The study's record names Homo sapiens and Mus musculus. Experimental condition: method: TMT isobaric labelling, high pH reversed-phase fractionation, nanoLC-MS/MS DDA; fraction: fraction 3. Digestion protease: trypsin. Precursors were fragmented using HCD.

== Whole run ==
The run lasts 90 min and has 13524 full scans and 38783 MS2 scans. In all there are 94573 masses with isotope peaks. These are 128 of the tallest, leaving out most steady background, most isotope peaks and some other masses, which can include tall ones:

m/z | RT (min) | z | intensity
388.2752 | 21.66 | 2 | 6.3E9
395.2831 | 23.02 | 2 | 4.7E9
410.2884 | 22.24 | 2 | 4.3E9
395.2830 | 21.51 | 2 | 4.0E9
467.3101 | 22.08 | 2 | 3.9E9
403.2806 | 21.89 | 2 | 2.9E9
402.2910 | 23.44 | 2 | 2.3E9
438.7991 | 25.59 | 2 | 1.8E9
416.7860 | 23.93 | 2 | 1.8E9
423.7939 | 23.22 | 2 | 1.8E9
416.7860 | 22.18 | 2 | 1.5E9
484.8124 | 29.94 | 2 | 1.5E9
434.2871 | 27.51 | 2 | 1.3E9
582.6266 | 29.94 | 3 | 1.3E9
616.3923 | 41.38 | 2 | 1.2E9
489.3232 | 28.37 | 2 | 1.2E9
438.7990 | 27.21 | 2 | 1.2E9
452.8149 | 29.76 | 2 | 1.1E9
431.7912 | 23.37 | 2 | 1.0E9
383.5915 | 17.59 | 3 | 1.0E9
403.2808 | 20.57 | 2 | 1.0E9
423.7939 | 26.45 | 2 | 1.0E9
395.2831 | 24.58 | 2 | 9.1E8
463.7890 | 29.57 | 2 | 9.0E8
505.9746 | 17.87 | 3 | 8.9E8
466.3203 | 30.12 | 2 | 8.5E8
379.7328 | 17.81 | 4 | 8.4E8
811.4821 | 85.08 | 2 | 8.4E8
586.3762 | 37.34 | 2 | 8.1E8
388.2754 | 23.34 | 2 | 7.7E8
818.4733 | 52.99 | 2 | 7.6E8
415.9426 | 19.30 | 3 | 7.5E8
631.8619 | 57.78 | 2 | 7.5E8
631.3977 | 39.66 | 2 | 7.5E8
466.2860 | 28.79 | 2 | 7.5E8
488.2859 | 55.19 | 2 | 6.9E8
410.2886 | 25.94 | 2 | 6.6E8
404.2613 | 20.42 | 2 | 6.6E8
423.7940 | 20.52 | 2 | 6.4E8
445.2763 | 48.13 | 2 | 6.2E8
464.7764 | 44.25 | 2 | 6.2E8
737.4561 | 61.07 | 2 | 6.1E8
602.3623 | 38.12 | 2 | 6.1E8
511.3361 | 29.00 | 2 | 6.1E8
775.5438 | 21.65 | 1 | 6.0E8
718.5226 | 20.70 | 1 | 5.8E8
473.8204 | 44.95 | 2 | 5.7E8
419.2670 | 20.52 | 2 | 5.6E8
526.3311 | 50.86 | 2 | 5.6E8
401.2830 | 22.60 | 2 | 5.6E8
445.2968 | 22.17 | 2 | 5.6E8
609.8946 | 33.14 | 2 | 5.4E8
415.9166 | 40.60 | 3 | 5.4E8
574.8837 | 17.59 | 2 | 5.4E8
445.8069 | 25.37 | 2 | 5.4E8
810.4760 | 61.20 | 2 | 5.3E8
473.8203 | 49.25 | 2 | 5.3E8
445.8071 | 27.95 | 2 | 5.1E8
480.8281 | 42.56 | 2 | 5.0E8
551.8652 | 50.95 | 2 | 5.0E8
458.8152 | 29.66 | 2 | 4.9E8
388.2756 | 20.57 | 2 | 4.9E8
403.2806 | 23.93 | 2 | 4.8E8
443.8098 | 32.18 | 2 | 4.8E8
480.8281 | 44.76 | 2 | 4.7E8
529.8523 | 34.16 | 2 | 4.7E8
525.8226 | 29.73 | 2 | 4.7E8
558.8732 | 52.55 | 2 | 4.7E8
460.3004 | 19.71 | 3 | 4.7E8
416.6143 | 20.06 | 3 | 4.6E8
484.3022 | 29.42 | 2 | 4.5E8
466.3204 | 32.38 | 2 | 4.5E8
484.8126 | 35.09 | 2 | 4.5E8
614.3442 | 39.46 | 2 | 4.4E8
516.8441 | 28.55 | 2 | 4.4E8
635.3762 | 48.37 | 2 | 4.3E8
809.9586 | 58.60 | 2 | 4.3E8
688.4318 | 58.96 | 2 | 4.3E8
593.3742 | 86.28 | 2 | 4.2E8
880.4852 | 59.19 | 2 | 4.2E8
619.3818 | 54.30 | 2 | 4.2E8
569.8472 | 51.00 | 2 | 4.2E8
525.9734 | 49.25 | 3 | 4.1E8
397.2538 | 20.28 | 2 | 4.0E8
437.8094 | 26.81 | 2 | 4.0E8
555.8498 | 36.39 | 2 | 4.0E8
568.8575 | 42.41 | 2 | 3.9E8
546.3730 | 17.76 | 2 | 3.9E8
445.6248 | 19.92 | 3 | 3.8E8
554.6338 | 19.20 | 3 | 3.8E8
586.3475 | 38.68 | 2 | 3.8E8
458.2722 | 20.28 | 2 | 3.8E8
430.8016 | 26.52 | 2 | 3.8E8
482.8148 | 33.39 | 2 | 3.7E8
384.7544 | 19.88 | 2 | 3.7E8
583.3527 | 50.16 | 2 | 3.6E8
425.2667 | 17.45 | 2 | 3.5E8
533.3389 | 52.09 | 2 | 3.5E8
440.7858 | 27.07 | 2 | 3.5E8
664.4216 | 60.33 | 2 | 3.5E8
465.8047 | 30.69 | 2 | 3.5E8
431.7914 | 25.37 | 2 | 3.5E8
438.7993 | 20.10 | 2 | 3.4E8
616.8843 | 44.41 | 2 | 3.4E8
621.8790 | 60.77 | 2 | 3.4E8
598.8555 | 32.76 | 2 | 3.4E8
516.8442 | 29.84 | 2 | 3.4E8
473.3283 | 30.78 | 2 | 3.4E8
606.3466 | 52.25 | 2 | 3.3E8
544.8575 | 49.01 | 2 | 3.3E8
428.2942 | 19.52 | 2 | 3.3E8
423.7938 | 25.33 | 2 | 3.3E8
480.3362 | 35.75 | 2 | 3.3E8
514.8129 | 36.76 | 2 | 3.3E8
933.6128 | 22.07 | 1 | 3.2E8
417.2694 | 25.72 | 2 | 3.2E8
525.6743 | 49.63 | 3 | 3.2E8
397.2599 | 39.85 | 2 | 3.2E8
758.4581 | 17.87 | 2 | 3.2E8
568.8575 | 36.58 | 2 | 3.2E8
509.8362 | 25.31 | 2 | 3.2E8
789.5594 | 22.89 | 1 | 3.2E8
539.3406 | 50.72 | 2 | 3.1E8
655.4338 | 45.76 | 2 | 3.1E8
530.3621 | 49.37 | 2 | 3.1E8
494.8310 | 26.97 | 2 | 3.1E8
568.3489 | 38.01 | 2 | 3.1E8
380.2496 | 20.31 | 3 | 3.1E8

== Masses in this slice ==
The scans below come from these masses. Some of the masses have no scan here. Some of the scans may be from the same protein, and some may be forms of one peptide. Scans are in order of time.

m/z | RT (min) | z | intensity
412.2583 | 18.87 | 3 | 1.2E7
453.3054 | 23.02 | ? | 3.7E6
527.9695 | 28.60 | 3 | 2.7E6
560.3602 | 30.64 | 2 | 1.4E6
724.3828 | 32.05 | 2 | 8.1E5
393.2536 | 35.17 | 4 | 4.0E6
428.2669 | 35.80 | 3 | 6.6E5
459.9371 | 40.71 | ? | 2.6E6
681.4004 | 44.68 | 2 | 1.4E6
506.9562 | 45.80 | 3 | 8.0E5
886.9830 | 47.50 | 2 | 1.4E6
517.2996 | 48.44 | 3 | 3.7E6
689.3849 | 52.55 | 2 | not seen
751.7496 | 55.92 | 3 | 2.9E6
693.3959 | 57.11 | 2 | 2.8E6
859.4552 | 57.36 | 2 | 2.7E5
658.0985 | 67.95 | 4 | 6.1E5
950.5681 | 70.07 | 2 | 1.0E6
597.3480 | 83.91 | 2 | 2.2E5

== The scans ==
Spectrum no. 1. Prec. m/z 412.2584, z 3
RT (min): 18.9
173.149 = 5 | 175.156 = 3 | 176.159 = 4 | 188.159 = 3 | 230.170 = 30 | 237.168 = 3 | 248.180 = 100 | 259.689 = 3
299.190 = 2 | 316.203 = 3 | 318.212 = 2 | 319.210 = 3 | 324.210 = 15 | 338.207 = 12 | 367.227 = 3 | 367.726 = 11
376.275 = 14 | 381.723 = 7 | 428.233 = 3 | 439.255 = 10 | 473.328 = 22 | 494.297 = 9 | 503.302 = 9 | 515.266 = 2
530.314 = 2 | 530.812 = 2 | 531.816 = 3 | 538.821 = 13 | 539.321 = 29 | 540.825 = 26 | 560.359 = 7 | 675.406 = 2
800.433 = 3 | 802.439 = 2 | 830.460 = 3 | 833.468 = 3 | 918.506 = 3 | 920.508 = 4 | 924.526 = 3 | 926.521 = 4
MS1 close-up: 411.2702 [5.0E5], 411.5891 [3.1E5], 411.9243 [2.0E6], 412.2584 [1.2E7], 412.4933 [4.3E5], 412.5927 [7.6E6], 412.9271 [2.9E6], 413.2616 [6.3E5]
Identified fragments: y1 +K[TMT6plex] at 376.28; y3 +PS at 560.36; y4++ +A at 316.20; b4 at 675.41; tag ion at 230.17
Peptide matches:
- [TMT6plex]-NLFAPSK[TMT6plex] [30%]

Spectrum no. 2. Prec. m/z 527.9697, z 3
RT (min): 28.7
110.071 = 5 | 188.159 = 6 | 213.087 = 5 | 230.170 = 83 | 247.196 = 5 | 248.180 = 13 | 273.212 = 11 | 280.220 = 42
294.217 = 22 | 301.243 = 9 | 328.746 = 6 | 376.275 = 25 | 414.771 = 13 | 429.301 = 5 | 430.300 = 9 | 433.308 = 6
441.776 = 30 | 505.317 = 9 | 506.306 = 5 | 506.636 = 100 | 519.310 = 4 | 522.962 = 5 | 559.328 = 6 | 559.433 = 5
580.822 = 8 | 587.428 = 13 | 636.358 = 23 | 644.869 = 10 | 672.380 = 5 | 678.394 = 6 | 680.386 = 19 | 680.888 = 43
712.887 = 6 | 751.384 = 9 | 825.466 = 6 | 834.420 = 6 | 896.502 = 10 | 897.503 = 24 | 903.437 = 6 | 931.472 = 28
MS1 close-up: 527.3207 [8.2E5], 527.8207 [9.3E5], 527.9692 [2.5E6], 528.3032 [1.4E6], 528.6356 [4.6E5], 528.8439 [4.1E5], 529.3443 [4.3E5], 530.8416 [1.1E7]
Identified fragments: y1 +K[TMT6plex] at 376.28; y2 +E at 505.32; y3 +M at 636.36; y4 +D at 751.38; b1 +[TMT6plex]-K[TMT6plex] at 587.43; b1++ at 294.22; y5-CH4SO at 834.42; y6-CH4SO at 931.47; a1 at 559.43; precursor-CH4SO+++ at 506.64; tag ion at 230.17
Peptide matches:
- [TMT6plex]-K[TMT6plex]PM[Oxidation]DMEK[TMT6plex] [99%]

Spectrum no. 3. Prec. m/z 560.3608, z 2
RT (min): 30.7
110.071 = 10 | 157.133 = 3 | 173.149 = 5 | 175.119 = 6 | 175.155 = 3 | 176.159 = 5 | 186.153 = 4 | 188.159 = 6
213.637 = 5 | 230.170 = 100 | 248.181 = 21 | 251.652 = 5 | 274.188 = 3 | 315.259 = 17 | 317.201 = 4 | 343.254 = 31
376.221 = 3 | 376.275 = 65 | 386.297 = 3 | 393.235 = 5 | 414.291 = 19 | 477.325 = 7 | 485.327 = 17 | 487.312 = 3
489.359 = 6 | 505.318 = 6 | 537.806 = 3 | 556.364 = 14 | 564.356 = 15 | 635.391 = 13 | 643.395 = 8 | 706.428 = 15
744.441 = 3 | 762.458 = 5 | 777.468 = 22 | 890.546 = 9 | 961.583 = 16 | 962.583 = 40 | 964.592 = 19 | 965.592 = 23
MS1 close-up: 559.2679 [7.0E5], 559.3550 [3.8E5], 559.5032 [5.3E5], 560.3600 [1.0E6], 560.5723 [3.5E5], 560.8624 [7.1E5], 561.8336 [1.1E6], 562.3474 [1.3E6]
Identified fragments: y1 +K[TMT6plex] at 376.28; y2 +T at 477.33; y3 +S at 564.36; y4 +A at 635.39; y5 +A at 706.43; y6 +A at 777.47; b1 +[TMT6plex]-L at 343.25; b2 +A at 414.29; b3 +A at 485.33; b4 +A at 556.36; b5 +S at 643.40; b6 +T at 744.44; a1 at 315.26; a2 at 386.30; tag ion at 230.17
Peptide matches:
- [TMT6plex]-LAAASTK[TMT6plex] [95%]
- [TMT6plex]-IAAASTK[TMT6plex] [5%]
The sequence fits with Ile and with Leu.

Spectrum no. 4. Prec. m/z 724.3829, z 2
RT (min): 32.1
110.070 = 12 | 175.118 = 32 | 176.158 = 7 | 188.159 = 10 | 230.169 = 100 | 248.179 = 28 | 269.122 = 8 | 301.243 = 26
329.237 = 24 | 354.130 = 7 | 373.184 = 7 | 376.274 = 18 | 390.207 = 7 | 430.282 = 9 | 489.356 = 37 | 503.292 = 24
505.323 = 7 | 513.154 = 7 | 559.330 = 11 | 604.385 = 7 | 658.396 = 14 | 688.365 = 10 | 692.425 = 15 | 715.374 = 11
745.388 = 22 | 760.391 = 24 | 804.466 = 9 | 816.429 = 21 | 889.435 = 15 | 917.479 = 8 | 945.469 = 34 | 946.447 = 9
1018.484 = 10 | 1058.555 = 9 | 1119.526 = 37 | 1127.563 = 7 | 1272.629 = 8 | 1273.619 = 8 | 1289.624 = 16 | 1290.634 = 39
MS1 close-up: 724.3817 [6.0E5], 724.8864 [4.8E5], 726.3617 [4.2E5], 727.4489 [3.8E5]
Identified fragments: y1 +R at 175.12; y3 +SQ at 390.21; y4 +L at 503.29; y7 +GAE at 760.39; y8 +E at 889.44; y9 +E at 1018.48; y10 +T at 1119.53; b1 +[TMT6plex]-V at 329.24; b2 +T at 430.28; b3 +E at 559.33; b4 +E at 688.37; b5 +G at 745.39; b6 +A at 816.43; b7 +E at 945.47; b8 +L at 1058.56; y3-NH3 at 373.18; b9-H2O at 1127.56; a1 at 301.24; a7 at 917.48; precursor-H2O++ at 715.37; tag ion at 230.17
Peptide matches:
- [TMT6plex]-VTEEGAELSQR [99%]

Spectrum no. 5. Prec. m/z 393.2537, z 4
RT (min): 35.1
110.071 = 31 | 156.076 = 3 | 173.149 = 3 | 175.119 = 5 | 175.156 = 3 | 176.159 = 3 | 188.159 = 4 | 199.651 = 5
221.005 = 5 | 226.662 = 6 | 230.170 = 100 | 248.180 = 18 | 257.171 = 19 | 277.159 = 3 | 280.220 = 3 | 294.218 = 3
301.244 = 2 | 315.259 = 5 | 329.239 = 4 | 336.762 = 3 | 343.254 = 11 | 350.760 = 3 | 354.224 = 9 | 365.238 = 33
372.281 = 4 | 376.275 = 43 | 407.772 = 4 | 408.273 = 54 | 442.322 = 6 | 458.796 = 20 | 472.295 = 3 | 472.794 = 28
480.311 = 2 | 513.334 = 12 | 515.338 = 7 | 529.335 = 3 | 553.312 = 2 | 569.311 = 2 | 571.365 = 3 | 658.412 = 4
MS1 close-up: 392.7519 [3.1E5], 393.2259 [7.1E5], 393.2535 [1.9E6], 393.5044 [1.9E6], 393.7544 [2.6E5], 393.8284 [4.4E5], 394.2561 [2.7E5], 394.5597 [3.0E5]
Identified fragments: y1 +K[TMT6plex] at 376.28; y2 +H at 513.33; y2++ at 257.17; b1++ +[TMT6plex]-K[TMT6plex] at 294.22; b2++ +I at 350.76; b3++ +D at 408.27; b4++ +E at 472.79; b5++ +L at 529.34; immonium H at 110.07; tag ion at 230.17
Peptide matches:
- [TMT6plex]-K[TMT6plex]IDELHK[TMT6plex] [98%]

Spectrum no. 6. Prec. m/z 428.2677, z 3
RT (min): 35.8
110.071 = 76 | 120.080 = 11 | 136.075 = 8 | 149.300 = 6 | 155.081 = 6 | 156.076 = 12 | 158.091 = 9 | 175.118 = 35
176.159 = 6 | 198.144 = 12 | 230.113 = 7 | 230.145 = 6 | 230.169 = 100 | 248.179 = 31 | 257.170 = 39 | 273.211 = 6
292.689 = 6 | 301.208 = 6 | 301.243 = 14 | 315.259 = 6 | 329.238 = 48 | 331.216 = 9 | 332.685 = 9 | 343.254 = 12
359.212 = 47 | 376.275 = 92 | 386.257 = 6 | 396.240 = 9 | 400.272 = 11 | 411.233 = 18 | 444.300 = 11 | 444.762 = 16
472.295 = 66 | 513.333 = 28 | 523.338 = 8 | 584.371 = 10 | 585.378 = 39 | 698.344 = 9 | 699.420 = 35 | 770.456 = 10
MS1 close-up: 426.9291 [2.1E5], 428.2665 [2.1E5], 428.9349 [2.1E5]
Identified fragments: y1 +K[TMT6plex] at 376.28; y2 +H at 513.33; y2++ at 257.17; y3 +A at 584.37; y3++ at 292.69; b1 +[TMT6plex]-E at 359.21; b2 +L at 472.30; b3 +L at 585.38; b4 +N at 699.42; b5 +A at 770.46; a1 at 331.22; a2 at 444.30; immonium H at 110.07; tag ion at 230.17
Peptide matches:
- [TMT6plex]-ELLNAHK[TMT6plex] [98%]

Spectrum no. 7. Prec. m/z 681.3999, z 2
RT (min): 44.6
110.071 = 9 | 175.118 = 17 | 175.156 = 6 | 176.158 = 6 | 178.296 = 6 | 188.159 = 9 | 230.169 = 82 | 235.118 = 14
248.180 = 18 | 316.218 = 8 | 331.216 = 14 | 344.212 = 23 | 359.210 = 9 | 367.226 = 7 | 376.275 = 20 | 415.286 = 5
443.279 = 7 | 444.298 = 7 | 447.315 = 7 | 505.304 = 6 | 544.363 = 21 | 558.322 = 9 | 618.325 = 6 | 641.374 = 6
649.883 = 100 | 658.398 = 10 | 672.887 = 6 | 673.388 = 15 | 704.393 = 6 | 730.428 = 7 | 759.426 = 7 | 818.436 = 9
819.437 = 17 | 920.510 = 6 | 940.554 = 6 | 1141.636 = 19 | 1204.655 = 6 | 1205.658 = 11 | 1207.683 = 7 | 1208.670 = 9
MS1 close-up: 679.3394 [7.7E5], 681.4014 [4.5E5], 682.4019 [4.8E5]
Identified fragments: y1 +K[TMT6plex] at 376.28; y2 +A at 447.32; y3 +P at 544.36; y4 +N at 658.40; b1 +[TMT6plex]-N at 344.21; b2 +V at 443.28; b4 +NF at 704.39; b5 +N at 818.44; y4-NH3 at 641.37; a1 at 316.22; a2 at 415.29; precursor-NH3++ at 672.89; tag ion at 230.17
Peptide matches:
- [TMT6plex]-NVNFNPAK[TMT6plex] [99%]

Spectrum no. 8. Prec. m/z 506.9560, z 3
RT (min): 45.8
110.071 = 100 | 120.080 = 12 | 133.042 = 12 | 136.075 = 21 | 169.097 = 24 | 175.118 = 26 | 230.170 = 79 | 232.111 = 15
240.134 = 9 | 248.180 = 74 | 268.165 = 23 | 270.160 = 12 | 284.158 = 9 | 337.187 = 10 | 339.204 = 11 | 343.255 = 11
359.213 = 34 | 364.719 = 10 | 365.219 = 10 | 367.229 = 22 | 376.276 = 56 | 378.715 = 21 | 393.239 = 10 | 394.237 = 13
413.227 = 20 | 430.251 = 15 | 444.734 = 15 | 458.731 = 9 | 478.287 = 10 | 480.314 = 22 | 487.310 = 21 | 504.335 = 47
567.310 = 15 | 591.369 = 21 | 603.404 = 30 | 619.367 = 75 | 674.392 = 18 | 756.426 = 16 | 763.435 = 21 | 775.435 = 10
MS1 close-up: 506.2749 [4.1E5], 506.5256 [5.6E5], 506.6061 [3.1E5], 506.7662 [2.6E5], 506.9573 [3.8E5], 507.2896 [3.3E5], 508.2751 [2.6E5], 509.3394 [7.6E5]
Identified fragments: y1 +K[TMT6plex] at 376.28; y2 +Q at 504.34; y3 +V at 603.40; y4 +C[Carbamidomethyl] at 763.44; b1 +[TMT6plex]-E at 359.21; b3 +FL at 619.37; b4 +H at 756.43; b4++ at 378.72; b5++ +C[Carbamidomethyl] at 458.73; y2-NH3 at 487.31; a2 at 478.29; a3 at 591.37; immonium H at 110.07; immonium F at 120.08; immonium C(cam) at 133.04; tag ion at 230.17
Peptide matches:
- [TMT6plex]-EFLHC[Carbamidomethyl]VQK[TMT6plex] [99%]

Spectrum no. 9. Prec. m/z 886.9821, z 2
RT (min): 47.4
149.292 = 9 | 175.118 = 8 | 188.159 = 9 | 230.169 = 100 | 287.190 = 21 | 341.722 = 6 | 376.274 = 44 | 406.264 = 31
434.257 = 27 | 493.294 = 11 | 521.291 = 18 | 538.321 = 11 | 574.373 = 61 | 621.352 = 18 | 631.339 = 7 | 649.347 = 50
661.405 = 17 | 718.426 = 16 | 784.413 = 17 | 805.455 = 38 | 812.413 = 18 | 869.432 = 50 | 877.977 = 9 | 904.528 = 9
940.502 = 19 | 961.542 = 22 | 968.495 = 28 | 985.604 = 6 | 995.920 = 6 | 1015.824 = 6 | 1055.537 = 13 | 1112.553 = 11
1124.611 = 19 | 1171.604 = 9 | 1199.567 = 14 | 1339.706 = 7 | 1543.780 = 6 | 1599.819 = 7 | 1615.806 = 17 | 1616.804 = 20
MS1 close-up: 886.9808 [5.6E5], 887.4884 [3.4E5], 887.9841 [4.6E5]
Identified fragments: y1 +K[TMT6plex] at 376.27; y3 +PT at 574.37; y4 +S at 661.41; y5 +G at 718.43; y6 +S at 805.46; y7 +V at 904.53; y8 +G at 961.54; y9 +Y at 1124.61; y11 +SQ at 1339.71; b1 +[TMT6plex]-G at 287.19; b2 +F at 434.26; b3 +S at 521.29; b4 +Q at 649.35; b5 +Y at 812.41; b6 +G at 869.43; b7 +V at 968.50; b8 +S at 1055.54; b9 +G at 1112.55; b4-H2O at 631.34; a2 at 406.26; a3 at 493.29; a4 at 621.35; a5 at 784.41; a7 at 940.50; precursor-H2O++ at 877.98; tag ion at 230.17
Peptide matches:
- [TMT6plex]-GFSQYGVSGSPTK[TMT6plex] [99%]

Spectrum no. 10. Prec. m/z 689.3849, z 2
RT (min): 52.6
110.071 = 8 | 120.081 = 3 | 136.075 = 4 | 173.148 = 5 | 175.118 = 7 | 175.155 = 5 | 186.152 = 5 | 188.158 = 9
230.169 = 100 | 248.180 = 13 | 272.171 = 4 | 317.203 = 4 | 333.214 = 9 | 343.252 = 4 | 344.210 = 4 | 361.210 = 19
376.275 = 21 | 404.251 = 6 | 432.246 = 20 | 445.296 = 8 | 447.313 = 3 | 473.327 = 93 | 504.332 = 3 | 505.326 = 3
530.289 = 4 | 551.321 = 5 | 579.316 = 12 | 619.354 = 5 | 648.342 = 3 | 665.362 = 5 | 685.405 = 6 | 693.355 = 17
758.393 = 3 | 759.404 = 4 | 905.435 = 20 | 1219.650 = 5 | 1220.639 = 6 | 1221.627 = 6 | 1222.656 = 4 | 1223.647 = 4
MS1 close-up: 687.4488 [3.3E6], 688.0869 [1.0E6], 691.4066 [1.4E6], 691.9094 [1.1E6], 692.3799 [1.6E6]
Identified fragments: y1 +K[TMT6plex] at 376.28; y2 +P at 473.33; y4 +PD at 685.41; b1 +[TMT6plex]-M at 361.21; b2 +A at 432.25; b3 +F at 579.32; b4 +N at 693.36; b6 +PD at 905.44; a1 at 333.21; a2 at 404.25; a3 at 551.32; a4 at 665.36; immonium F at 120.08; tag ion at 230.17
Peptide matches:
- [TMT6plex]-MAFNPDPK[TMT6plex] [99%]

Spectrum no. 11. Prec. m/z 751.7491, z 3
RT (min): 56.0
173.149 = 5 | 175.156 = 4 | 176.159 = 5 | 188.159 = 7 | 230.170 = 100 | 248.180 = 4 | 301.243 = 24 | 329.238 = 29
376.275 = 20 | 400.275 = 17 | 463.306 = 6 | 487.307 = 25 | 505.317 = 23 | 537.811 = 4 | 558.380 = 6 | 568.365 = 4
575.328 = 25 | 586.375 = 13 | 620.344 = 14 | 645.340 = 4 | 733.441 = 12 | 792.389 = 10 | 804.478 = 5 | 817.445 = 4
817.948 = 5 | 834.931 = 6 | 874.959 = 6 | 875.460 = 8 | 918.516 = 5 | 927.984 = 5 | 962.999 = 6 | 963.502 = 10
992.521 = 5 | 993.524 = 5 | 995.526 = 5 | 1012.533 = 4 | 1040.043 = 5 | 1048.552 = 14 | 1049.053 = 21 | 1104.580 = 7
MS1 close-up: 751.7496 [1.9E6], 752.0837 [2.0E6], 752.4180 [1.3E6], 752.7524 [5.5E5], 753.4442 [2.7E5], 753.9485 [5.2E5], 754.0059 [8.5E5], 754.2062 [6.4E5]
Identified fragments: y1 +K[TMT6plex] at 376.28; y2 +E at 505.32; y3 +D at 620.34; y5 +GD at 792.39; y6++ +K[TMT6plex] at 575.33; y14++ at 963.00; b1 +[TMT6plex]-V at 329.24; b2 +A at 400.28; b3 +S at 487.31; b4 +V at 586.38; b5 +F at 733.44; b6 +A at 804.48; b7 +N at 918.52; b9 +AD at 1104.58; b12++ +K[TMT6plex]GD at 817.45; b13++ +D at 874.96; y12-NH3++ at 875.46; b4-H2O at 568.37; a1 at 301.24; a4 at 558.38; internal DK[TMT6plex]GD at 645.34; tag ion at 230.17; b12++ isotope at 817.95; y14++ isotope at 963.50
Peptide matches:
- [TMT6plex]-VASVFANADK[TMT6plex]GDDEK[TMT6plex] [99%]

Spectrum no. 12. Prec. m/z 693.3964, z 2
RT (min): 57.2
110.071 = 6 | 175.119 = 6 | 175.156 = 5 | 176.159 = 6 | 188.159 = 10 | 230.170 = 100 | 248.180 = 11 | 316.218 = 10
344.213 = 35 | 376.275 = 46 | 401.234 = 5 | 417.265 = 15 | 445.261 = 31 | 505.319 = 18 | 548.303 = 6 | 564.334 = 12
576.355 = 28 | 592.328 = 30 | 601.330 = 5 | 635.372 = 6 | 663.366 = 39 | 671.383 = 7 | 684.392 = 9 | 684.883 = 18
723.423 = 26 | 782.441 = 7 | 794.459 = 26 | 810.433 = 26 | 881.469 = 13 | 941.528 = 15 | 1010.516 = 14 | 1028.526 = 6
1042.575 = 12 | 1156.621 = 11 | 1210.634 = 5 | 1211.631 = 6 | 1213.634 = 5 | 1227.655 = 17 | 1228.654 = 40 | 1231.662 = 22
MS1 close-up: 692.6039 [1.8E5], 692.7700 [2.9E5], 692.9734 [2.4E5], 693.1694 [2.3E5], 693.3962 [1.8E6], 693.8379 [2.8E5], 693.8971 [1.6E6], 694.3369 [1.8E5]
Identified fragments: y1 +K[TMT6plex] at 376.28; y2 +E at 505.32; y3 +A at 576.36; y4 +F at 723.42; y5 +A at 794.46; y6 +F at 941.53; y7 +T at 1042.58; b1 +[TMT6plex]-N at 344.21; b2 +T at 445.26; b3 +F at 592.33; b4 +A at 663.37; b5 +F at 810.43; b6 +A at 881.47; b7 +E at 1010.52; a1 at 316.22; a2 at 417.27; a3 at 564.33; a4 at 635.37; a5 at 782.44; precursor-H2O++ at 684.39; precursor-NH3++ at 684.88; tag ion at 230.17
Peptide matches:
- [TMT6plex]-NTFAFAEK[TMT6plex] [99%]

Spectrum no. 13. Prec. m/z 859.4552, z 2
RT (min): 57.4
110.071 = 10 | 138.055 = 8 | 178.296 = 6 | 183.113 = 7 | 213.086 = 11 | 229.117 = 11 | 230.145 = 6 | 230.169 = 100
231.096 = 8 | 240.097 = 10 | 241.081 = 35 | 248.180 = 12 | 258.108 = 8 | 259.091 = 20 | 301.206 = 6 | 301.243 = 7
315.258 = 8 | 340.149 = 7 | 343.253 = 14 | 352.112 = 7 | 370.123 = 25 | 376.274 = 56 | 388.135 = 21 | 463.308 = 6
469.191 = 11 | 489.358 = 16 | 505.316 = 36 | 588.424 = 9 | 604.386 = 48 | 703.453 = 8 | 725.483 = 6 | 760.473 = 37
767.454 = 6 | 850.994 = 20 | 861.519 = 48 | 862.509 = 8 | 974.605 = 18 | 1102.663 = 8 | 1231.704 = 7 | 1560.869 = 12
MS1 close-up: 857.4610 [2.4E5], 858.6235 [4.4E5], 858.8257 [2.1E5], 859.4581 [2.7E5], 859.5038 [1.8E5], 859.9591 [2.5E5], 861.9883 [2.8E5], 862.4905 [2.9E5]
Identified fragments: y1 +K[TMT6plex] at 376.27; y2 +E at 505.32; y3 +V at 604.39; y4 +V at 703.45; y5 +G at 760.47; y6 +T at 861.52; y7 +L at 974.61; y8 +Q at 1102.66; y9 +E at 1231.70; b2 +EE at 259.09; b3 +E at 388.14; b2-H2O at 241.08; b3-H2O at 370.12; b4-H2O at 469.19; a2 at 231.10; internal EV at 229.12; internal EQ-H2O at 240.10; internal EQ at 258.11; tag ion at 230.17
Peptide matches:
- EEEVEQLTGVVEK[TMT6plex] [99%]

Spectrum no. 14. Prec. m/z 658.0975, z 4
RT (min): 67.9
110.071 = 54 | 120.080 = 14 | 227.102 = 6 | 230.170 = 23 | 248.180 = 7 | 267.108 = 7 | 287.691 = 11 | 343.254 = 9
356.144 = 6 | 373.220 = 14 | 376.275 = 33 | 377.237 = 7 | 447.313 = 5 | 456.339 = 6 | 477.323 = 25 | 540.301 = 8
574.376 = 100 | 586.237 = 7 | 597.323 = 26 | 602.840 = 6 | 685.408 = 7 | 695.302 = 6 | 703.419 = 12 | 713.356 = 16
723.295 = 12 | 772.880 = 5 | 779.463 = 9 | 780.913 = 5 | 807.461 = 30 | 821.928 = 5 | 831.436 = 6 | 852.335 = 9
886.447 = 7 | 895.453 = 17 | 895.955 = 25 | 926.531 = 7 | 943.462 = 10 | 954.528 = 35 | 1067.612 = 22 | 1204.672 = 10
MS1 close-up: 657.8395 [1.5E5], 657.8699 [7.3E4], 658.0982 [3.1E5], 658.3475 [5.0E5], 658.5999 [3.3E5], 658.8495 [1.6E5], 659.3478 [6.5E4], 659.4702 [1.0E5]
Identified fragments: y1 +K[TMT6plex] at 376.28; y2 +T at 477.32; y3 +P at 574.38; y3++ at 287.69; y4 +E at 703.42; y10++ at 713.36; b1 +[TMT6plex]-F at 377.24; b2 +Y at 540.30; b3 +G at 597.32; b5 +PI at 807.46; b6 +F at 954.53; b7 +I at 1067.61; b8 +H at 1204.67; b8++ at 602.84; b13++ at 895.45; y4-H2O at 685.41; y11-H2O++ at 772.88; b12-H2O++ at 821.93; b13-H2O++ at 886.45; a5 at 779.46; a6 at 926.53; internal PE at 227.10; internal EH at 267.11; internal PEE at 356.14; internal PEETE at 586.24; internal PEETEH at 723.30; immonium H at 110.07; immonium F at 120.08; tag ion at 230.17; b13++ isotope at 895.96
Peptide matches:
- [TMT6plex]-FYGPIFIHPEETEHEPTK[TMT6plex] [99%]

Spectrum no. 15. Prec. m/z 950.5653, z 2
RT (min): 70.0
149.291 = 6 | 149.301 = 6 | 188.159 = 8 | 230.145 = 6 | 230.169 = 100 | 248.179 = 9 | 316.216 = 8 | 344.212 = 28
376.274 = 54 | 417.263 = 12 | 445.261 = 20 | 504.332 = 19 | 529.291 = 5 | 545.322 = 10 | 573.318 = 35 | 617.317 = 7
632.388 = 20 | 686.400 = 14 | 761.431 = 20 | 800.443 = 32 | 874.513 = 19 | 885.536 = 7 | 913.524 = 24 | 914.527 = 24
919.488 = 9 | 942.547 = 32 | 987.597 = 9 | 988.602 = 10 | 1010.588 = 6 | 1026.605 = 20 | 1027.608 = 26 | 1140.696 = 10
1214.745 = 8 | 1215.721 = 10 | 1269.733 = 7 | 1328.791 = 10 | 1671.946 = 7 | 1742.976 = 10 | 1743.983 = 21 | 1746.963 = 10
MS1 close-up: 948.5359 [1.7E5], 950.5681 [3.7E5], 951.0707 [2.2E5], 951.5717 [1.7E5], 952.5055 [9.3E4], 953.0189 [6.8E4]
Identified fragments: y1 +K[TMT6plex] at 376.27; y2 +Q at 504.33; y3 +Q at 632.39; y4 +E at 761.43; y5 +L at 874.51; y6 +L at 987.60; b1 +[TMT6plex]-N at 344.21; b2 +T at 445.26; b3 +Q at 573.32; b4 +L at 686.40; b5 +N at 800.44; b6 +L at 913.52; b7 +L at 1026.61; a1 at 316.22; a2 at 417.26; a3 at 545.32; a6 at 885.54; tag ion at 230.17; b6 isotope at 914.53; y6 isotope at 988.60
Peptide matches:
- [TMT6plex]-NTQLNLLLEQQK[TMT6plex] [99%]

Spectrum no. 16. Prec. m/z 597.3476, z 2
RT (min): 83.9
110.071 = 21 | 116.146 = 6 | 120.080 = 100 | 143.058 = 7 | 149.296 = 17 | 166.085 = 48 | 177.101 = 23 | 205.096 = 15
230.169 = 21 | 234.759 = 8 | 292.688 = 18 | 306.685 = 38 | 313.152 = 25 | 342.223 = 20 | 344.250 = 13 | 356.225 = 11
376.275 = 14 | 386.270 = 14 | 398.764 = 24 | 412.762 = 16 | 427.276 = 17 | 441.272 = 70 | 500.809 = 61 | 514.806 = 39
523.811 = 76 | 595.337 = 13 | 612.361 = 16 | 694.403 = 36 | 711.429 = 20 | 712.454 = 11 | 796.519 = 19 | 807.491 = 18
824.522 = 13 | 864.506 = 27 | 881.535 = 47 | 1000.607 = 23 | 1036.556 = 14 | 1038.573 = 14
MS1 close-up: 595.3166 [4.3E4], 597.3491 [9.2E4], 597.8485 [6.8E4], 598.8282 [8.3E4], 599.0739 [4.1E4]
Identified fragments: y1 +F at 166.09; y2 +F at 313.15; b1 +[TMT6plex]-R at 386.27; b3 +PE at 612.36; b4 +V at 711.43; b4++ at 356.23; b5 +L at 824.52; b5++ at 412.76; b6 +G at 881.54; b6++ at 441.27; b7++ +F at 514.81; b3-NH3 at 595.34; b4-NH3 at 694.40; b5-NH3 at 807.49; b6-NH3 at 864.51; a5 at 796.52; internal GF-CO at 177.10; internal GF at 205.10; immonium F at 120.08; tag ion at 230.17
Peptide matches:
- [TMT6plex]-RPEVLGFF [99%]

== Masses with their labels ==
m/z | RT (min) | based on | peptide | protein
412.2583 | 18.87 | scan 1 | [TMT6plex]-NLFAPSK[TMT6plex] (only a guess) | -
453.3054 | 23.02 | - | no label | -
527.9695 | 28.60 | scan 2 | [TMT6plex]-K[TMT6plex]PM[Oxidation]DMEK[TMT6plex] | Pbrm1
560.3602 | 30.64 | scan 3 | [TMT6plex]-LAAASTK[TMT6plex] | Ints1 (or a close relative)
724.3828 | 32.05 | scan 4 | [TMT6plex]-VTEEGAELSQR | Akap9
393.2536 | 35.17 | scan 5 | [TMT6plex]-K[TMT6plex]IDELHK[TMT6plex] | Akap9
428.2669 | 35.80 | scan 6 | [TMT6plex]-ELLNAHK[TMT6plex] | Ints1
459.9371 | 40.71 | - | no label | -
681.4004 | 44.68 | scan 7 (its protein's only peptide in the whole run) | [TMT6plex]-NVNFNPAK[TMT6plex] | Med12 (rests on one peptide)
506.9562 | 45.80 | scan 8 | [TMT6plex]-EFLHC[Carbamidomethyl]VQK[TMT6plex] | Cpt2
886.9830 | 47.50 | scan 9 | [TMT6plex]-GFSQYGVSGSPTK[TMT6plex] | Mios
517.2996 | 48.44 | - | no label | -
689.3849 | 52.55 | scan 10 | [TMT6plex]-MAFNPDPK[TMT6plex] | Cpt2
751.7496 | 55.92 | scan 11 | [TMT6plex]-VASVFANADK[TMT6plex]GDDEK[TMT6plex] | Pbrm1
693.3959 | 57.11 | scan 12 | [TMT6plex]-NTFAFAEK[TMT6plex] | Akap9
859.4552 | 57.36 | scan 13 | EEEVEQLTGVVEK[TMT6plex] | Akap9
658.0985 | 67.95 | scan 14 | [TMT6plex]-FYGPIFIHPEETEHEPTK[TMT6plex] | Pbrm1
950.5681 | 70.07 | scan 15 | [TMT6plex]-NTQLNLLLEQQK[TMT6plex] | Akap9
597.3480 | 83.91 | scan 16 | [TMT6plex]-RPEVLGFF | Ints1

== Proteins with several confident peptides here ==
- Scans 2, 11 and 14: 3 peptides of Protein polybromo-1 (Pbrm1, Q8BSQ9). These scans cover residues 702-708, 1097-1111 and 1191-1208 of its 1634 residues.
- Scans 3, 6 and 16: 3 peptides of Integrator complex subunit 1 (Ints1, Q6P4S8). These scans cover residues 431-437, 815-821 and 2082-2089 of its 2195 residues. 1 of the peptides could also come from a close relative.
- Scans 4, 5, 12, 13 and 15: 5 peptides of A-kinase anchor protein 9 (Akap9, Q70FJ1). These scans cover residues 827-834, 1122-1128, 1774-1784, 2306-2318 and 3147-3158 of its 3797 residues.
- Scans 8 and 10: 2 peptides of Carnitine O-palmitoyltransferase 2, mitochondrial (Cpt2, P52825). These scans cover residues 135-142 and 635-642 of its 658 residues.